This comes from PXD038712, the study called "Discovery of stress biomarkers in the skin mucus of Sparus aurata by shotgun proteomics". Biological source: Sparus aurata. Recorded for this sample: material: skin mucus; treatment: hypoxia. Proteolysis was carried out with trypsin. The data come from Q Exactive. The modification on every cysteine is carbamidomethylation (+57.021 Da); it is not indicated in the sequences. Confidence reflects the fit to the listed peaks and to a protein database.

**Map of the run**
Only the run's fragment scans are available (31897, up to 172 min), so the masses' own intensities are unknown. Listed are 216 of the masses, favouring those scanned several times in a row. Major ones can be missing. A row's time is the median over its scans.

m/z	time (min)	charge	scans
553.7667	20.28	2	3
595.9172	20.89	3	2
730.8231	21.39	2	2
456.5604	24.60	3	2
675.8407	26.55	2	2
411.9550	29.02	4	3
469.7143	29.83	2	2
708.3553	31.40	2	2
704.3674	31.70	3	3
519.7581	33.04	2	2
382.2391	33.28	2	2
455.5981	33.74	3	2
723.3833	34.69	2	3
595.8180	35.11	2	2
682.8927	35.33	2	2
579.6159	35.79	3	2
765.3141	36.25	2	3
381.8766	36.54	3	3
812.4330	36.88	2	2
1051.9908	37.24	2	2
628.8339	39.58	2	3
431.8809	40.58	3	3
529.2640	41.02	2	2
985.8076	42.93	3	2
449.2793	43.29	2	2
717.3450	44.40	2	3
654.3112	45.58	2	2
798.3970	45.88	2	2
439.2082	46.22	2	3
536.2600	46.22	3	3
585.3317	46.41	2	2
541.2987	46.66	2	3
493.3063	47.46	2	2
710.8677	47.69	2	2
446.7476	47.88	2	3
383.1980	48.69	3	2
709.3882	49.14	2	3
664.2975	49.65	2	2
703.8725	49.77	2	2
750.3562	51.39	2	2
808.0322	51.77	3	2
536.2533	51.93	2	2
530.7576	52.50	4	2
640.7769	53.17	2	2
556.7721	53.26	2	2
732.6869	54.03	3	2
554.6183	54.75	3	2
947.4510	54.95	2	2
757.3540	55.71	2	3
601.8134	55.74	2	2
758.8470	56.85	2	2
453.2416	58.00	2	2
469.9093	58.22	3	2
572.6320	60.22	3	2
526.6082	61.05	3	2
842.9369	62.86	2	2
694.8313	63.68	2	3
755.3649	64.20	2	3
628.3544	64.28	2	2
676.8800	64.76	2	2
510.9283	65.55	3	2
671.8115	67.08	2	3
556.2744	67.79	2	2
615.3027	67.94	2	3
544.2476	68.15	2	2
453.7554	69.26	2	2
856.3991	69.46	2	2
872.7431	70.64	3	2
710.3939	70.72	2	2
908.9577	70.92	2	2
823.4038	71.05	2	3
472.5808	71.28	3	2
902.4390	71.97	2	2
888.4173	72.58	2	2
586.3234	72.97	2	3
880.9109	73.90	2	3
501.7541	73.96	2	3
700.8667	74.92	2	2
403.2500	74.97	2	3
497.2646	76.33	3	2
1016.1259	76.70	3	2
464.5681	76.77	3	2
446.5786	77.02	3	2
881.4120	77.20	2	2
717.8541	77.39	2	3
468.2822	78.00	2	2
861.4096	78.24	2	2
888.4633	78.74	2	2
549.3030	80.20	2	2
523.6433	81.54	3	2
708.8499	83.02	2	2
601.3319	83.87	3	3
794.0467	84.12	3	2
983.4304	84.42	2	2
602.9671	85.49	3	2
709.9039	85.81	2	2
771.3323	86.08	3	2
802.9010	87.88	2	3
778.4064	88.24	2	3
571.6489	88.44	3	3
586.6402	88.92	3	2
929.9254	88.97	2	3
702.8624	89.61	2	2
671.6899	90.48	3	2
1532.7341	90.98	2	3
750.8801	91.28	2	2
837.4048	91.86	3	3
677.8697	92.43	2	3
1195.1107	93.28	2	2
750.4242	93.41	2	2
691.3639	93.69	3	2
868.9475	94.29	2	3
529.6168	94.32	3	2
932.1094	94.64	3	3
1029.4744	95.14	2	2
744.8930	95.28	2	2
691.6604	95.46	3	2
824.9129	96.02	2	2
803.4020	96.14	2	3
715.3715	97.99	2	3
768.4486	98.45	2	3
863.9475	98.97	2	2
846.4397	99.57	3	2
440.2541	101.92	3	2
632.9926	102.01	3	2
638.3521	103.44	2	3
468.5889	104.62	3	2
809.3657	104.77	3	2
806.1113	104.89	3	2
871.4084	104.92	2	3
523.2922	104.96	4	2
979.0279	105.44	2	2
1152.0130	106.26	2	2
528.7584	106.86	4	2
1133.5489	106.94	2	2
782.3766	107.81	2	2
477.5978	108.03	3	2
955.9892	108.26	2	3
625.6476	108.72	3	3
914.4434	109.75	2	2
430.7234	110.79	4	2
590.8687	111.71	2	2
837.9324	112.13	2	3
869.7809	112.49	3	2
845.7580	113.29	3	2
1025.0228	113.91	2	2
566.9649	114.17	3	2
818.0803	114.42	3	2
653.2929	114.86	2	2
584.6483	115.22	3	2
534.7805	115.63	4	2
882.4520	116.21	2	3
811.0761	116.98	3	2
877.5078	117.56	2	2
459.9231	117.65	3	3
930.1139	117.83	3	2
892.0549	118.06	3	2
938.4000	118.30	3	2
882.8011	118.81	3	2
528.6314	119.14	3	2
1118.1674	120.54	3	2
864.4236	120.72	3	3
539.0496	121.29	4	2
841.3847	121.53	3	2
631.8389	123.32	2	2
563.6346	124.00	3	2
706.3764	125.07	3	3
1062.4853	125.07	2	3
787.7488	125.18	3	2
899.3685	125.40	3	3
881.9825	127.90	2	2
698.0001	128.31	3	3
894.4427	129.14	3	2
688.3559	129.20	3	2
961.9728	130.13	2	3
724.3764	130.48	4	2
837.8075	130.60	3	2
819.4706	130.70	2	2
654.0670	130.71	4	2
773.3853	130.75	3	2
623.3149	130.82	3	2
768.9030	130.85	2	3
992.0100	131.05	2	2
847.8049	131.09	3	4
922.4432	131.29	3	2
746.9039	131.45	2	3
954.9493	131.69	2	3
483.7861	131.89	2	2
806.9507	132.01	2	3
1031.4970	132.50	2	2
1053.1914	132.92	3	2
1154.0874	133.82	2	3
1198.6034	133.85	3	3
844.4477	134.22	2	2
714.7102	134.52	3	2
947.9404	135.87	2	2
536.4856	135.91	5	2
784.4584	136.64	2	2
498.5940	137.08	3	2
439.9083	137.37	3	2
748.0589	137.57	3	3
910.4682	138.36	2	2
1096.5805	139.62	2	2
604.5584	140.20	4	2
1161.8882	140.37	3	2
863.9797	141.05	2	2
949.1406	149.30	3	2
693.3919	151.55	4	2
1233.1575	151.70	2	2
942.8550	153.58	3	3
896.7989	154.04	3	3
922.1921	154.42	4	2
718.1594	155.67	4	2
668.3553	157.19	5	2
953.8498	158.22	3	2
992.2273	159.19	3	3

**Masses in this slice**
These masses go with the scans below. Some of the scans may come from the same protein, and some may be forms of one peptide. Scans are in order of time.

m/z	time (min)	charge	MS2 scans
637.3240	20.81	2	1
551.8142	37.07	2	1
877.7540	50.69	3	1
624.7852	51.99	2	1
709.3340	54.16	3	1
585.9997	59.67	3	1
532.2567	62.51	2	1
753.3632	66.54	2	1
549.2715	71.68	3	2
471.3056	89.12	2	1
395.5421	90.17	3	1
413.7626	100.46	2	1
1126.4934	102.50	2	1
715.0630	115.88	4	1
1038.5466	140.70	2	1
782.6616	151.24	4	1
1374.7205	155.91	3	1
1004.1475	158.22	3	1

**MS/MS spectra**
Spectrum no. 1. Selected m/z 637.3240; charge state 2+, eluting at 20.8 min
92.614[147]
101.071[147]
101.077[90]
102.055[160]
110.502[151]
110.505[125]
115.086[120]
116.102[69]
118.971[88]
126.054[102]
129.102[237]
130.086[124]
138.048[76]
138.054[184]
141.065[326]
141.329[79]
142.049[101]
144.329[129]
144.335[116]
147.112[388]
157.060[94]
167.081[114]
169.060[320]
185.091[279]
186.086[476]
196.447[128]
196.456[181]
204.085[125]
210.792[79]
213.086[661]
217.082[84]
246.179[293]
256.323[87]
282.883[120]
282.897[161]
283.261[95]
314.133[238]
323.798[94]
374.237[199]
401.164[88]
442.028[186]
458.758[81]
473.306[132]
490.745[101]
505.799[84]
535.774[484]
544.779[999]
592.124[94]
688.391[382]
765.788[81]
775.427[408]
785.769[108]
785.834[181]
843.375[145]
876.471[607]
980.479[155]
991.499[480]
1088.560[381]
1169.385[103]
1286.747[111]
Peptide call: ANPDTSSQVQVK (99%)
Source protein: AT-rich interaction domain 1A (ARID1A, A0A671UTF7)
Fragment ions: 101.071 = Q immonium, 129.102 = y1-H2O, 130.086 = y1-NH3, 147.112 = y1, 169.060 = b2-NH3, 185.091 = PD-CO internal, 186.086 = b2, 213.086 = PD internal, 217.082 = DT internal, 246.179 = y2, 314.133 = PDT internal, 374.237 = y3, 401.164 = PDTS internal, 473.306 = y4, 535.774 = y10-H2O++, 544.779 = y10++, 688.391 = y6, 775.427 = y7, 876.471 = y8, 991.499 = y9, 1088.560 = y10

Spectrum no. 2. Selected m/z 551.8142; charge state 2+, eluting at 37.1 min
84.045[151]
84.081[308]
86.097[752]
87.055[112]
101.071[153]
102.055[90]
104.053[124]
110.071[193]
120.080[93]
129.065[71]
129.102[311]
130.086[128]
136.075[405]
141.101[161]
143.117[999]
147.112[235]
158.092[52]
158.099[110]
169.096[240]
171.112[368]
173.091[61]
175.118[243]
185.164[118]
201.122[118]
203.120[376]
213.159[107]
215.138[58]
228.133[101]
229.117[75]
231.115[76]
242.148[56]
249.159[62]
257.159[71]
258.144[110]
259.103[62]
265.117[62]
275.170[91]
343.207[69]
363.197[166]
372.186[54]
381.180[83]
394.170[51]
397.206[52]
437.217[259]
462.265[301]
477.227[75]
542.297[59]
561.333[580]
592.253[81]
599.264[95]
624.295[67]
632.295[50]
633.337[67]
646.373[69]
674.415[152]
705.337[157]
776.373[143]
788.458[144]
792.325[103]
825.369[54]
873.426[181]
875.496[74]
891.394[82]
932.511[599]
Peptide call: AVGSNIVVSTR (99%)
Source protein: NADH-ubiquinone oxidoreductase 75 kDa subunit, mitochondrial (NDUFS1, A0A671UI22)
Fragment ions: 86.097 = L/I immonium, 87.055 = N immonium, 143.117 = a2, 158.092 = y1-NH3, 171.112 = b2, 175.118 = y1, 185.164 = IV-CO internal, 213.159 = IV internal, 228.133 = b3, 259.103 = GSN internal, 363.197 = y3, 372.186 = GSNI internal, 462.265 = y4, 561.333 = y5, 674.415 = y6, 788.458 = y7, 875.496 = y8, 932.511 = y9

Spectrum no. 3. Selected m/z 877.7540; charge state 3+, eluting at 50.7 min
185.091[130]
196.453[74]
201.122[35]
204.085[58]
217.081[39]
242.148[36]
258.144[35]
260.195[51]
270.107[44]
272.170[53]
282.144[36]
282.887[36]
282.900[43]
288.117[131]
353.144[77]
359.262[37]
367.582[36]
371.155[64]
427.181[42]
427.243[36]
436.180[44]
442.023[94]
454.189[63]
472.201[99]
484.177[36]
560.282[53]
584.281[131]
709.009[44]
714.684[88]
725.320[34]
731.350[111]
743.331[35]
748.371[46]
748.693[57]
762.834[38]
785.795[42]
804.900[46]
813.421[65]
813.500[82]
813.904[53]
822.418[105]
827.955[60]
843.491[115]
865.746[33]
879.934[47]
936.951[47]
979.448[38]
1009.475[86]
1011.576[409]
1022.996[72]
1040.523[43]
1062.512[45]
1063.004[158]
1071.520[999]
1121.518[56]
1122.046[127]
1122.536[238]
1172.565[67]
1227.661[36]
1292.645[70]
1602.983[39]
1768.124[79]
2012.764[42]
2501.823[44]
Peptide call: ADTTTPTANDQLSESSPVSAETRPR (90%)
Source protein: Bromodomain-containing protein 4-like (LOC115588258, A0A671TEE3)
Fragment ions: 185.091 = SP internal, 201.122 = LS internal, 217.081 = DT internal, 242.148 = QL internal, 258.144 = VSA internal, 270.107 = b3-H2O, 272.170 = y2, 288.117 = b3, 371.155 = b4-H2O, 472.201 = b5-H2O, 813.904 = y15-NH3++, 822.418 = y15++, 879.934 = y16++, 936.951 = y17++, 1022.996 = y19++, 1062.512 = y20-H2O++, 1063.004 = y20-NH3++, 1071.520 = y20++, 1122.046 = y21++, 1172.565 = y22++

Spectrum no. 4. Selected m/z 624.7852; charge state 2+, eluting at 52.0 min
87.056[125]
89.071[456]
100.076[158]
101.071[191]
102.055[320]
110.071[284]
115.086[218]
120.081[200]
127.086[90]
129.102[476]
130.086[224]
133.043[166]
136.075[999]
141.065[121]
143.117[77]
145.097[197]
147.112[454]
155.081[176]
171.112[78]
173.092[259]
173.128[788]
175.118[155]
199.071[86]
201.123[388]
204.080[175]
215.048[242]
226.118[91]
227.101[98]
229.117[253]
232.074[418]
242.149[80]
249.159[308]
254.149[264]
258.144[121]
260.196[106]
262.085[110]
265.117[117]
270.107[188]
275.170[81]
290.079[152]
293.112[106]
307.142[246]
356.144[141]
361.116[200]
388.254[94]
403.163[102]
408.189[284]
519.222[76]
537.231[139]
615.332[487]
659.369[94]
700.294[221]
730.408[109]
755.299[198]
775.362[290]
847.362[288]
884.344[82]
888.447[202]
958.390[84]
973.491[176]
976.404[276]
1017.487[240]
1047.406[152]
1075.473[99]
Peptide call: ACELCPEELK (98%)
Source protein: ubiquitinyl hydrolase 1 (USP9X, A0A671XWB2)
Fragment ions: 102.055 = E immonium, 129.102 = y1-H2O, 130.086 = y1-NH3, 133.043 = C(cam) immonium, 147.112 = y1, 204.080 = a2, 232.074 = b2, 260.196 = y2, 356.144 = PEE internal, 361.116 = b3, 403.163 = CEL internal, 615.332 = y5, 775.362 = y6, 888.447 = y7, 1017.487 = y8
Probable second peptide in the scan: ATVEFYETCK, charge 2, m/z 624.28; its peaks: 173.092 = b2, 307.142 = y2, 408.189 = y3, 537.231 = y4, 700.294 = y5, 847.362 = y6, 976.404 = y7, 1075.473 = y8

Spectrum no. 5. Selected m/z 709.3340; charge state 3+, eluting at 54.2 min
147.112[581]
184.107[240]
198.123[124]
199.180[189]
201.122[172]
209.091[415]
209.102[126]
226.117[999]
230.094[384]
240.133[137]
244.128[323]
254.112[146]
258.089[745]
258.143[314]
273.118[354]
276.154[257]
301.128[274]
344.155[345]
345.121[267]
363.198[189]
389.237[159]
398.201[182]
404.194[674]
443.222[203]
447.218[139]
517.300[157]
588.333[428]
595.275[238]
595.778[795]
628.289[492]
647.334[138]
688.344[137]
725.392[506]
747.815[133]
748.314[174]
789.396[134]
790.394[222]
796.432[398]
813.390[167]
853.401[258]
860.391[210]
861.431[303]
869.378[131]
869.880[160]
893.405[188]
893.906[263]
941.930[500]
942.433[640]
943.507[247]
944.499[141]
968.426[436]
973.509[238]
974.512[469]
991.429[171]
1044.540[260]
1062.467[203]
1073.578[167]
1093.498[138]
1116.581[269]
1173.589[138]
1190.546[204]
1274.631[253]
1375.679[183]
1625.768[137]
Peptide call: DKPCSYTTETFAHAQIEK (99%)
Source protein: AIG1-type G domain-containing protein (A0A671V5X9)
Fragment ions: 147.112 = y1, 226.117 = b2-H2O, 244.128 = b2, 258.143 = y2-H2O, 276.154 = y2, 345.121 = PCS internal, 363.198 = y6++, 389.237 = y3, 517.300 = y4, 588.333 = y5, 628.289 = y16+++, 688.344 = y12++, 725.392 = y6, 796.432 = y7, 813.390 = y14++, 869.378 = b15++, 869.880 = b15++ isotope, 893.405 = y15++, 893.906 = y15++ isotope, 941.930 = y16++, 942.433 = y16++ isotope, 1044.540 = y9, 1173.589 = y10, 1274.631 = y11, 1375.679 = y12, 1625.768 = y14

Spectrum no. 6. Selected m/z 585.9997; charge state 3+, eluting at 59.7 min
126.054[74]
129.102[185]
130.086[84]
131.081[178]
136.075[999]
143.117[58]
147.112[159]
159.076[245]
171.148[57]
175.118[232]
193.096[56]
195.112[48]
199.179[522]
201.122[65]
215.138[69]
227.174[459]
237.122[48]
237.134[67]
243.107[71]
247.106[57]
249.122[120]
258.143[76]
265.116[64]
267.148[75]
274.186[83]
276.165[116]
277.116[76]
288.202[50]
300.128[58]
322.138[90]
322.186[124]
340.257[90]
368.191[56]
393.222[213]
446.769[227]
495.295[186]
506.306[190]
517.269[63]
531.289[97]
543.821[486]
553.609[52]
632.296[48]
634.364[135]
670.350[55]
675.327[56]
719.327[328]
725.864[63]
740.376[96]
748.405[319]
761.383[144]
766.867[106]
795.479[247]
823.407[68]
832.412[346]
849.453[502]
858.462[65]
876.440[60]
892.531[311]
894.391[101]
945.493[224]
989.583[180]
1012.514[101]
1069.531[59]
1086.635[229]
Peptide call: SAVNGAGLPPPPANLRPK (90%)
Source protein: GIPC PDZ domain containing family, member 2 (GIPC2, A0A671VAG8)
Fragment ions: 129.102 = y1-H2O, 130.086 = y1-NH3, 131.081 = a2, 147.112 = y1, 159.076 = b2, 243.107 = NGA internal, 258.143 = b3, 300.128 = NGAG internal, 446.769 = y8++, 495.295 = y9++, 543.821 = y10++, 670.350 = b8, 748.405 = b16-NH3++, 795.479 = y7, 892.531 = y8, 989.583 = y9, 1086.635 = y10
Probable second peptide in the scan: TGYTNQLAFR, charge 2, m/z 585.80; its peaks: 175.118 = y1, 322.138 = b3, 322.186 = y2, 393.222 = y3, 506.306 = y4, 634.364 = y5, 849.453 = y7, 1012.514 = y8, 1069.531 = y9

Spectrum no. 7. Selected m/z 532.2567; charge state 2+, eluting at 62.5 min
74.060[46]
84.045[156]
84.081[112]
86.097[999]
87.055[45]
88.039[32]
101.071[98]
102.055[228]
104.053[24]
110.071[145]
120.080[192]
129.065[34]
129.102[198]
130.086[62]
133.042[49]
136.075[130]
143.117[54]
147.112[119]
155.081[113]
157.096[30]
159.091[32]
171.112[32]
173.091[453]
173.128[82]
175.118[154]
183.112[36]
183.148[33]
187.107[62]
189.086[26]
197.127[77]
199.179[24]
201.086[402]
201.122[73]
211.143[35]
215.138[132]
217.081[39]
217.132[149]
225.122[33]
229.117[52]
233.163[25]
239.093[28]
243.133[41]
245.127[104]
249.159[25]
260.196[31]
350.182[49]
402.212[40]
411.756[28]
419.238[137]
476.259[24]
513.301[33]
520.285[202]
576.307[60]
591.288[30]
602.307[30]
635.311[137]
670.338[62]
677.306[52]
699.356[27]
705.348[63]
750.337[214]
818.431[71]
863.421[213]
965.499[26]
Peptide call: AELDDTPFR (99%)
Source protein: RRM domain-containing protein (A0A671VM06)
Fragment ions: 74.060 = T immonium, 84.045 = E-H2O immonium, 86.097 = L/I immonium, 88.039 = D immonium, 102.055 = E immonium, 120.080 = F immonium, 173.091 = a2, 175.118 = y1, 189.086 = DT-CO internal, 201.086 = b2, 201.122 = LD-CO internal, 215.138 = EL-CO internal, 217.081 = DT internal, 217.132 = PF-CO internal, 225.122 = EL-H2O internal, 229.117 = LD internal, 243.133 = EL internal, 245.127 = PF internal, 402.212 = y3-NH3, 419.238 = y3, 520.285 = y4, 635.311 = y5, 750.337 = y6, 863.421 = y7

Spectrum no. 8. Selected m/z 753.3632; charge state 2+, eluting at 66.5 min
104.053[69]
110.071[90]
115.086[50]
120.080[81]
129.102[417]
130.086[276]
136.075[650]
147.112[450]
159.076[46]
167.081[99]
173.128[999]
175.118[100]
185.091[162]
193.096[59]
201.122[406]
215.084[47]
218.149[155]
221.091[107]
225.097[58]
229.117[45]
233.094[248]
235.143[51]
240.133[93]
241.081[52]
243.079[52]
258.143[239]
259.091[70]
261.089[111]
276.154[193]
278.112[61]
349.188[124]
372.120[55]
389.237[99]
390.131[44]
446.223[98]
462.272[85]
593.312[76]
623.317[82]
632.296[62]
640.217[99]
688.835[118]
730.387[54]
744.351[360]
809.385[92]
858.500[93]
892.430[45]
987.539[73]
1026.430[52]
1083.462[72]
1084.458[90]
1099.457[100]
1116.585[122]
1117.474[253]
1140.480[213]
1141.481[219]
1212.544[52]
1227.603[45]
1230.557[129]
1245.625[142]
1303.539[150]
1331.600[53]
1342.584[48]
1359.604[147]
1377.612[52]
Peptide call: EMEEELRAEIEK (99%)
Source protein: AIG1-type G domain-containing protein (A0A671V5X9)
Fragment ions: 104.053 = M immonium, 129.102 = y1-H2O, 130.086 = y1-NH3, 147.112 = y1, 233.094 = a2, 243.079 = b2-H2O, 258.143 = y2-H2O, 261.089 = b2, 276.154 = y2, 372.120 = b3-H2O, 389.237 = y3, 390.131 = b3, 623.317 = y10++, 688.835 = y11++, 744.351 = precursor-H2O++, 858.500 = y7, 987.539 = y8, 1099.457 = b9-H2O, 1116.585 = y9, 1117.474 = b9, 1212.544 = b10-H2O, 1230.557 = b10, 1245.625 = y10, 1331.600 = a11, 1342.584 = b11-NH3, 1359.604 = b11
Probable second peptide in the scan: TVYGGGCSEMLMAK, charge 2, m/z 752.33; its peaks: 201.122 = b2, 218.149 = y2, 349.188 = y3, 462.272 = y4, 593.312 = y5, 809.385 = y7, 1026.430 = y9, 1083.462 = y10, 1140.480 = y11, 1303.539 = y12

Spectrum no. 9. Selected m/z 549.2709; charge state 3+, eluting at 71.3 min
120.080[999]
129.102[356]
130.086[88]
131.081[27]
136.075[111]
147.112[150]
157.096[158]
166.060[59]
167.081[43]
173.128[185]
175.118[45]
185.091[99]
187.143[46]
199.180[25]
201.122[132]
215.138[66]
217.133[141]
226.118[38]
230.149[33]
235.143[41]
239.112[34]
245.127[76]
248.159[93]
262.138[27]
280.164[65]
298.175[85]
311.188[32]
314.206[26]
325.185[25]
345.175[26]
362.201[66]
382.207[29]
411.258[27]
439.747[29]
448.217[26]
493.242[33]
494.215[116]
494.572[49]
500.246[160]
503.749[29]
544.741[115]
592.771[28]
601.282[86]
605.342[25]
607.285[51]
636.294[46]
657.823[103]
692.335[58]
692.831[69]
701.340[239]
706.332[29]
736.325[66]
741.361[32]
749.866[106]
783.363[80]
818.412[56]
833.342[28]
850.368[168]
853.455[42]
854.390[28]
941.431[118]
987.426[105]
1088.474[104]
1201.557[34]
Peptide call: FPSLLTHNENMNTK (99%)
Source protein: Ribosomal protein (RPL10A, A0A671YH18)
Fragment ions: 120.080 = F immonium, 129.102 = y1-H2O, 130.086 = y1-NH3, 147.112 = y1, 157.096 = PS-CO internal, 167.081 = PS-H2O internal, 173.128 = SL-CO internal, 185.091 = PS internal, 187.143 = LT-CO internal, 201.122 = SL internal, 215.138 = LT internal, 217.133 = a2, 230.149 = y2-H2O, 239.112 = TH internal, 245.127 = b2, 248.159 = y2, 280.164 = PSL-H2O internal, 298.175 = PSL internal, 314.206 = SLL internal, 345.175 = y3-NH3, 362.201 = y3, 411.258 = PSLL internal, 493.242 = y4, 494.215 = y8++, 500.246 = y13+++, 544.741 = y9++, 592.771 = y10-NH3++, 601.282 = y10++, 607.285 = y5, 657.823 = y11++, 692.335 = y12-H2O++, 692.831 = y12-NH3++, 701.340 = y12++, 736.325 = y6, 749.866 = y13++, 833.342 = y7-NH3, 850.368 = y7, 987.426 = y8, 1088.474 = y9, 1201.557 = y10

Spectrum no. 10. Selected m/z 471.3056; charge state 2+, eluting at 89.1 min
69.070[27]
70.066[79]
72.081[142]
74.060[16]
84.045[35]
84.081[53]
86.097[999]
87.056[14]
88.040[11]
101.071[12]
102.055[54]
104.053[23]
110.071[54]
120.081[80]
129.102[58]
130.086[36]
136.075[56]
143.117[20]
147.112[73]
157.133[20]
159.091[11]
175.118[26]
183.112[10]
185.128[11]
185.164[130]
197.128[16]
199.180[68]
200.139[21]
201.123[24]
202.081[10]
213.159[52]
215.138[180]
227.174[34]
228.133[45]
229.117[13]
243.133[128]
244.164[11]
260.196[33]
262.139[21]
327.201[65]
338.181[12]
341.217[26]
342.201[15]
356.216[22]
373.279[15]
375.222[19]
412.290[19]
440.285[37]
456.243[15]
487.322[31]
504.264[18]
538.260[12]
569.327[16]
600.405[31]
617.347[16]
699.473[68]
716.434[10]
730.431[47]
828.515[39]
Peptide call: IEVINIIK (90%)
Fragment ions: 72.081 = V immonium, 84.045 = E-H2O immonium, 84.081 = K-NH3 immonium, 86.097 = L/I immonium, 87.056 = N immonium, 102.055 = E immonium, 129.102 = y1-H2O, 130.086 = y1-NH3, 147.112 = y1, 185.164 = VI-CO internal, 199.180 = II-CO internal, 200.139 = IN-CO internal, 201.123 = EV-CO internal, 213.159 = VI internal, 215.138 = a2, 227.174 = II internal, 228.133 = IN internal, 229.117 = EV internal, 243.133 = b2, 244.164 = y4++, 260.196 = y2, 327.201 = VIN internal, 341.217 = INI internal, 342.201 = b3, 373.279 = y3, 440.285 = VINI internal, 456.243 = EVIN internal, 487.322 = y4, 569.327 = b5, 600.405 = y5, 699.473 = y6, 828.515 = y7

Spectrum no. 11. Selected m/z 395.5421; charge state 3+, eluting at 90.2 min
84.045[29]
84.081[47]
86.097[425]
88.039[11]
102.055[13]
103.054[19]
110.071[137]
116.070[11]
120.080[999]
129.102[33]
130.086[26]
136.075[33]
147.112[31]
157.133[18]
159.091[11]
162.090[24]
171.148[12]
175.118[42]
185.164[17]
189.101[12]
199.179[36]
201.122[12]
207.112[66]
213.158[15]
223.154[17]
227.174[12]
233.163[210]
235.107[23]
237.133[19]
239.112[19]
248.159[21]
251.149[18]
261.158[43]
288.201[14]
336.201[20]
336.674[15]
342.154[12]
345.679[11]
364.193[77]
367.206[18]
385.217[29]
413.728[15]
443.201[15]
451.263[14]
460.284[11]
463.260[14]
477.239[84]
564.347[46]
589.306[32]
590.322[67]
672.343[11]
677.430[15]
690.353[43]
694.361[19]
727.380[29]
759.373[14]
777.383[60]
Peptide call: FLFSTGFHTK (99%)
Source protein: ubiquitinyl hydrolase 1 (USP9X, A0A671XWB2)
Fragment ions: 84.081 = K-NH3 immonium, 86.097 = L/I immonium, 110.071 = H immonium, 116.070 = y2-NH3++, 120.080 = F immonium, 129.102 = y1-H2O, 130.086 = y1-NH3, 147.112 = y1, 207.112 = FS-CO internal, 233.163 = a2, 235.107 = FS internal, 239.112 = HT internal, 248.159 = y2, 261.158 = b2, 336.674 = y6-H2O++, 342.154 = GFH internal, 345.679 = y6++, 367.206 = y3-H2O, 385.217 = y3, 443.201 = TGFH internal, 589.306 = y5, 672.343 = y6-H2O, 690.353 = y6, 759.373 = y7-H2O, 777.383 = y7

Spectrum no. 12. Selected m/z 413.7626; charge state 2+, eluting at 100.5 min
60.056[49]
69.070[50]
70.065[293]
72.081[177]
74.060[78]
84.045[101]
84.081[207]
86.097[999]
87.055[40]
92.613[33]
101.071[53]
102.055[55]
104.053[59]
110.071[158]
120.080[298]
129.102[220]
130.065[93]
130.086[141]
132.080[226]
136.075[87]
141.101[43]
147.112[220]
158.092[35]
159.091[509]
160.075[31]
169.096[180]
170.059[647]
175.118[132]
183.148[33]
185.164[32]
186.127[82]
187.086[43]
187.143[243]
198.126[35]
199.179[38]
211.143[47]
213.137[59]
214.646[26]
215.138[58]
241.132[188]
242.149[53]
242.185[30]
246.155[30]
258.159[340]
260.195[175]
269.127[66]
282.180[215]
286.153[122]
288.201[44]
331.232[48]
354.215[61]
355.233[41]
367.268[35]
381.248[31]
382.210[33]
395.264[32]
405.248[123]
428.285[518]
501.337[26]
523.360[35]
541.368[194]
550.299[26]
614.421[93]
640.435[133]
Peptide call: WVIPALK (99%)
Source protein: ubiquitinyl hydrolase 1 (USP9X, A0A671XWB2)
Fragment ions: 70.065 = P immonium, 72.081 = V immonium, 84.081 = K-NH3 immonium, 86.097 = L/I immonium, 129.102 = y1-H2O, 130.086 = y1-NH3, 141.101 = PA-CO internal, 147.112 = y1, 159.091 = W immonium, 169.096 = PA internal, 183.148 = IP-CO internal, 211.143 = IP internal, 214.646 = y4++, 242.185 = y2-H2O, 258.159 = a2, 260.195 = y2, 282.180 = IPA internal, 286.153 = b2, 331.232 = y3, 381.248 = VIPA internal, 395.264 = IPAL internal, 405.248 = precursor-NH3++, 428.285 = y4, 541.368 = y5, 640.435 = y6

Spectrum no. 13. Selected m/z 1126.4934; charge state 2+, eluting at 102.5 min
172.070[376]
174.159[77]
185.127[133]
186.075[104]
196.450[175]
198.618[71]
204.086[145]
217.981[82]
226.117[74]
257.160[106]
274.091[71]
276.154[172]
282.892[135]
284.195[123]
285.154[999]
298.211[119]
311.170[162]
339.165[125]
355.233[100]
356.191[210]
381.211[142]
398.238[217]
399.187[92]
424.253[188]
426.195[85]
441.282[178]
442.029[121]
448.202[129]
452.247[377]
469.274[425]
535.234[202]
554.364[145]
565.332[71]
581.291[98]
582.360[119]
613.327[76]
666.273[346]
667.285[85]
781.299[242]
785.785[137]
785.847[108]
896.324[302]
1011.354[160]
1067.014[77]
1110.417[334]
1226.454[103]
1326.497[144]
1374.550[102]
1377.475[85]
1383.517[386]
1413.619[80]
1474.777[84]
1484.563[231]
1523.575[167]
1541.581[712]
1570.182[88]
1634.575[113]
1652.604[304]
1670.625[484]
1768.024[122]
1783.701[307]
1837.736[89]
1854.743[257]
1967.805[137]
Peptide call: NGILAIEGTGTDVDDDMSGDEK (99%)
Source protein: ubiquitinyl hydrolase 1 (USP9X, A0A671XWB2)
Fragment ions: 172.070 = b2, 185.127 = LA internal, 257.160 = a3, 276.154 = y2, 284.195 = GIL internal, 285.154 = b3, 298.211 = ILA internal, 355.233 = GILA internal, 381.211 = b4-NH3, 398.238 = b4, 441.282 = a5, 448.202 = y4, 452.247 = b5-NH3, 469.274 = b5, 535.234 = y5, 554.364 = a6, 565.332 = b6-NH3, 582.360 = b6, 666.273 = y6, 781.299 = y7, 896.324 = y8, 1011.354 = y9, 1110.417 = y10, 1326.497 = y12, 1383.517 = y13, 1484.563 = y14, 1523.575 = y15-H2O, 1541.581 = y15, 1652.604 = y16-H2O, 1670.625 = y16, 1783.701 = y17, 1854.743 = y18

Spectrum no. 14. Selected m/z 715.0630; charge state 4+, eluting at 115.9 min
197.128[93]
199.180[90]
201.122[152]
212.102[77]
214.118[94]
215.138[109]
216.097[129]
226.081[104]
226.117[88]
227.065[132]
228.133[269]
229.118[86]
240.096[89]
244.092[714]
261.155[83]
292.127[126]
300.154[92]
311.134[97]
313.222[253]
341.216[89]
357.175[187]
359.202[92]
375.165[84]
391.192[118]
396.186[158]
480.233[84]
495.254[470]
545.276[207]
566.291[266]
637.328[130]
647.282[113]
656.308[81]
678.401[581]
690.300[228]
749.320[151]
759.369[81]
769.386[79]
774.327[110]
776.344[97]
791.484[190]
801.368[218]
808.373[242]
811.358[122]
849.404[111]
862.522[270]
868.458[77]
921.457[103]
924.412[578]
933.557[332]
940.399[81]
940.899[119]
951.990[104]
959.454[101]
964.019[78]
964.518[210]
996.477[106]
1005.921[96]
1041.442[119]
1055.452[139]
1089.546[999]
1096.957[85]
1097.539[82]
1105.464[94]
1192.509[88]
Peptide call: DQLYQQAMEEAAWTHMPHPSDSER (99%)
Source protein: CCR4-NOT transcription complex subunit 3 (CNOT3, A0A671XBX2)
Fragment ions: 216.097 = a2, 226.081 = b2-H2O, 227.065 = b2-NH3, 244.092 = b2, 357.175 = b3, 391.192 = y3, 647.282 = y11++, 690.300 = y6, 811.358 = y14++, 924.412 = y8, 940.399 = y16++, 940.899 = y16++ isotope, 1005.921 = y17++, 1041.442 = y18++, 1055.452 = y9, 1096.957 = y19-NH3++, 1105.464 = y19++, 1192.509 = y10
Probable second peptide in the scan: AVGIPAIGFSPMNR, charge 2, m/z 715.38; its peaks: 228.133 = b3, 341.216 = b4, 808.373 = y7, 921.457 = y8, 1089.546 = y10

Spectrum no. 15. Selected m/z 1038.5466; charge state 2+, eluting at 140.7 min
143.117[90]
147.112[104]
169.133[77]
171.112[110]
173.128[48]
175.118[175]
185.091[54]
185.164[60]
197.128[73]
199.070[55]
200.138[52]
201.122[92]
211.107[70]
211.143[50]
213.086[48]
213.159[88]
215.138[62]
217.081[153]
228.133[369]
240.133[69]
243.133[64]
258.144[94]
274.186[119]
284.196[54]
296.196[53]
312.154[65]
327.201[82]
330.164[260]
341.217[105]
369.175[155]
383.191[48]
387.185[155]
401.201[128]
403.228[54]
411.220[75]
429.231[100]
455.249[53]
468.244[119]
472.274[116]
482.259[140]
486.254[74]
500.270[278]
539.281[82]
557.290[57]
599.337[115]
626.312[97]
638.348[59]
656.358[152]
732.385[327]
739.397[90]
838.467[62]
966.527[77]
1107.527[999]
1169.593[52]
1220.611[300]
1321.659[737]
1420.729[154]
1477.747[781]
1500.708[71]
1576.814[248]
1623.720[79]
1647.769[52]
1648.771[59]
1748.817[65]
Peptide call: AVSELVGVTLPYDSLEEVR (99%)
Source protein: NADH-ubiquinone oxidoreductase 75 kDa subunit, mitochondrial (NDUFS1, A0A671UI22)
Fragment ions: 143.117 = a2, 171.112 = b2, 173.128 = VT-CO internal, 175.118 = y1, 185.164 = LV-CO internal, 197.128 = TL-H2O internal, 199.070 = SE-H2O internal, 201.122 = VT internal, 211.143 = LP internal, 213.159 = LV internal, 215.138 = TL internal, 217.081 = SE internal, 240.133 = b3-H2O, 243.133 = EL internal, 258.144 = b3, 274.186 = y2, 312.154 = SEL-H2O internal, 330.164 = SEL internal, 369.175 = b4-H2O, 387.185 = b4, 403.228 = y3, 429.231 = VSEL internal, 472.274 = a5, 482.259 = b5-H2O, 500.270 = b5, 599.337 = b6, 638.348 = b7-H2O, 656.358 = b7, 732.385 = y6, 838.467 = b9-H2O, 1107.527 = y9, 1220.611 = y10, 1321.659 = y11, 1420.729 = y12, 1477.747 = y13, 1576.814 = y14

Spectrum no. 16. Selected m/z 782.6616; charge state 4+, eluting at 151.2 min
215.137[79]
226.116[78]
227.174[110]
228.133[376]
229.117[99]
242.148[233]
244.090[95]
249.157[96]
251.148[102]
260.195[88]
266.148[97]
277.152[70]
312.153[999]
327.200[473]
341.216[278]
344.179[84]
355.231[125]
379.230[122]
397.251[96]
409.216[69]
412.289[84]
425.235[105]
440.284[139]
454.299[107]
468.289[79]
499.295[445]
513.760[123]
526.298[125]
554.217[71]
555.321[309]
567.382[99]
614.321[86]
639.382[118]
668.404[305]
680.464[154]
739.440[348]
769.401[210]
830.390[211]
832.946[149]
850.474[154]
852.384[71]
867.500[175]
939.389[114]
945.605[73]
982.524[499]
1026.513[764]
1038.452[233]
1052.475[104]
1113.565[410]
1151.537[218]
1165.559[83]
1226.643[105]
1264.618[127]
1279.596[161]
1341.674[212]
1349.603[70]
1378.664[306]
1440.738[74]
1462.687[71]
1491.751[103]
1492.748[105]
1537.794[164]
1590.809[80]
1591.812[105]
Peptide call: VLNLLWNLAHSDDVPVDIMDQALSAHIK (99%)
Source protein: ubiquitinyl hydrolase 1 (USP9X, A0A671XWB2)
Fragment ions: 260.195 = y2, 312.153 = DVP internal, 327.200 = b3, 341.216 = LNL internal, 397.251 = y3, 409.216 = LAHS internal, 412.289 = a4, 425.235 = PVDI internal, 440.284 = b4, 454.299 = LNLL internal, 468.289 = y4, 555.321 = y5, 668.404 = y6, 739.440 = b6, 769.401 = y14++, 850.474 = y8-NH3, 867.500 = y8, 982.524 = y9, 1113.565 = y10, 1226.643 = y11, 1341.674 = y12, 1440.738 = y13, 1491.751 = b13, 1492.748 = b13 isotope, 1537.794 = y14, 1590.809 = b14, 1591.812 = b14 isotope

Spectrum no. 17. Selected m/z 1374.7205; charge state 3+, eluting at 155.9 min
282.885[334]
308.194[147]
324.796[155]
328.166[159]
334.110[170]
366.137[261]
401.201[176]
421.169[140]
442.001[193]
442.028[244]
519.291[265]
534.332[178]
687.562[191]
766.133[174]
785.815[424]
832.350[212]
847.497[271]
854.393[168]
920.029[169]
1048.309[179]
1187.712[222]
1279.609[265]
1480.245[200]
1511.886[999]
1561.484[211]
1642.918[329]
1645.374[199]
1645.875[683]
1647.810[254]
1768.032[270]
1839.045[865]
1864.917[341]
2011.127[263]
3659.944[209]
Peptide call: MQSSINGNPPLPNPYGDTNLTAPVMPVQQLVAEILFVR via the M+1 peak (50%)
Source protein: ubiquitinyl hydrolase 1 (USP9X, A0A671XWB2), if the peptide is right
Fragment ions: 308.194 = PPL internal, 328.166 = PVM internal, 519.291 = PPLPN internal, 534.332 = y4, 832.350 = b8, 847.497 = y7, 920.029 = y16++, 1187.712 = y10, 1511.886 = y13, 1642.918 = y14, 1645.374 = y30++, 1645.875 = y30++ isotope, 1839.045 = y16, 2011.127 = y18

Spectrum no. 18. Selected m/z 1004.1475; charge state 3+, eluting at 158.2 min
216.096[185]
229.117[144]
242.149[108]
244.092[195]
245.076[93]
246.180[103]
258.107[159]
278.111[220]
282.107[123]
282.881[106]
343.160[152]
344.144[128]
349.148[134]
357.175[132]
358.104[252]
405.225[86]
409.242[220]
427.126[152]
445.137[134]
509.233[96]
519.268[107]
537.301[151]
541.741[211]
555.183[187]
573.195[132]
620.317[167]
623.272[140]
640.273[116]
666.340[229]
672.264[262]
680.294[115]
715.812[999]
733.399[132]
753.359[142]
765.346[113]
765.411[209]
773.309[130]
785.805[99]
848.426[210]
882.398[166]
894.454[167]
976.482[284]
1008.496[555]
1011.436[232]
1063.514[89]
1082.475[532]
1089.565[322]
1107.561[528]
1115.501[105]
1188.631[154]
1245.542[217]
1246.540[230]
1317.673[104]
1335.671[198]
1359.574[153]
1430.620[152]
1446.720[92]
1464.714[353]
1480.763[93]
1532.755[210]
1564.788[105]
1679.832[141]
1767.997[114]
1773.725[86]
Peptide call: (-17.03)-QDMSQVTSTEQLFSQEVIQDLTNMVR (99%)
Source protein: Protein argonaute-1 (AGO4, A0A671VAU5)
Fragment ions: 357.175 = QEV internal, 358.104 = b3, 405.225 = y3, 427.126 = b4-H2O, 445.137 = b4, 519.268 = y4, 555.183 = b5-H2O, 573.195 = b5, 620.317 = y5, 672.264 = b6, 733.399 = y6, 773.309 = b7, 848.426 = y7, 976.482 = y8, 1089.565 = y9, 1188.631 = y10, 1317.673 = y11, 1532.755 = y13, 1679.832 = y14

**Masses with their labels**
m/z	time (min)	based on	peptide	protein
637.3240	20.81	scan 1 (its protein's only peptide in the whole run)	ANPDTSSQVQVK	ARID1A (rests on one peptide)
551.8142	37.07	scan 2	AVGSNIVVSTR	NDUFS1
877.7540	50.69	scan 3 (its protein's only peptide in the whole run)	ADTTTPTANDQLSESSPVSAETRPR	Bromodomain-containing protein 4-like (A0A671TEE3) (rests on one peptide)
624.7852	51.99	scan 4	ACELCPEELK	USP9X
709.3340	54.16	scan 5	DKPCSYTTETFAHAQIEK	AIG1-type G domain-containing protein (A0A671V5X9)
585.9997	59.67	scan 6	SAVNGAGLPPPPANLRPK	GIPC2
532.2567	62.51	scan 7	AELDDTPFR	RRM domain-containing protein (A0A671VM06)
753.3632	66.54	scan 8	EMEEELRAEIEK	AIG1-type G domain-containing protein (A0A671V5X9)
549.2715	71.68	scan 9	FPSLLTHNENMNTK	RPL10A
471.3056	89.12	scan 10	IEVINIIK	-
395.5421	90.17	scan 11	FLFSTGFHTK	USP9X
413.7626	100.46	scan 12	WVIPALK	USP9X
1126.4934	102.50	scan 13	NGILAIEGTGTDVDDDMSGDEK	USP9X
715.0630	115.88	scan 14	DQLYQQAMEEAAWTHMPHPSDSER	CNOT3
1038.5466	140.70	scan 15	AVSELVGVTLPYDSLEEVR	NDUFS1
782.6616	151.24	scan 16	VLNLLWNLAHSDDVPVDIMDQALSAHIK	USP9X
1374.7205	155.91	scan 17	MQSSINGNPPLPNPYGDTNLTAPVMPVQQLVAEILFVR via the M+1 peak (uncertain)	USP9X, if the peptide is right
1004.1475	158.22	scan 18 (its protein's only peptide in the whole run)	(-17.03)-QDMSQVTSTEQLFSQEVIQDLTNMVR	AGO4 (rests on one peptide)

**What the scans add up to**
- Scans 2 and 15: 2 peptides of NADH-ubiquinone oxidoreductase 75 kDa subunit, mitochondrial (NDUFS1, A0A671UI22). These scans cover residues 278-288 and 648-666 of its 750 residues.
- Scans 4, 11, 12, 13 and 16: 5 peptides of ubiquitinyl hydrolase 1 (USP9X, A0A671XWB2). These scans cover residues 510-537, 568-574, 1603-1624, 2071-2080 and 2490-2499 of its 2616 residues. Scan 17 may belong here too.
- Scans 5 and 8: 2 peptides of AIG1-type G domain-containing protein (A0A671V5X9). These scans cover residues 377-394 and 819-830 of its 1410 residues.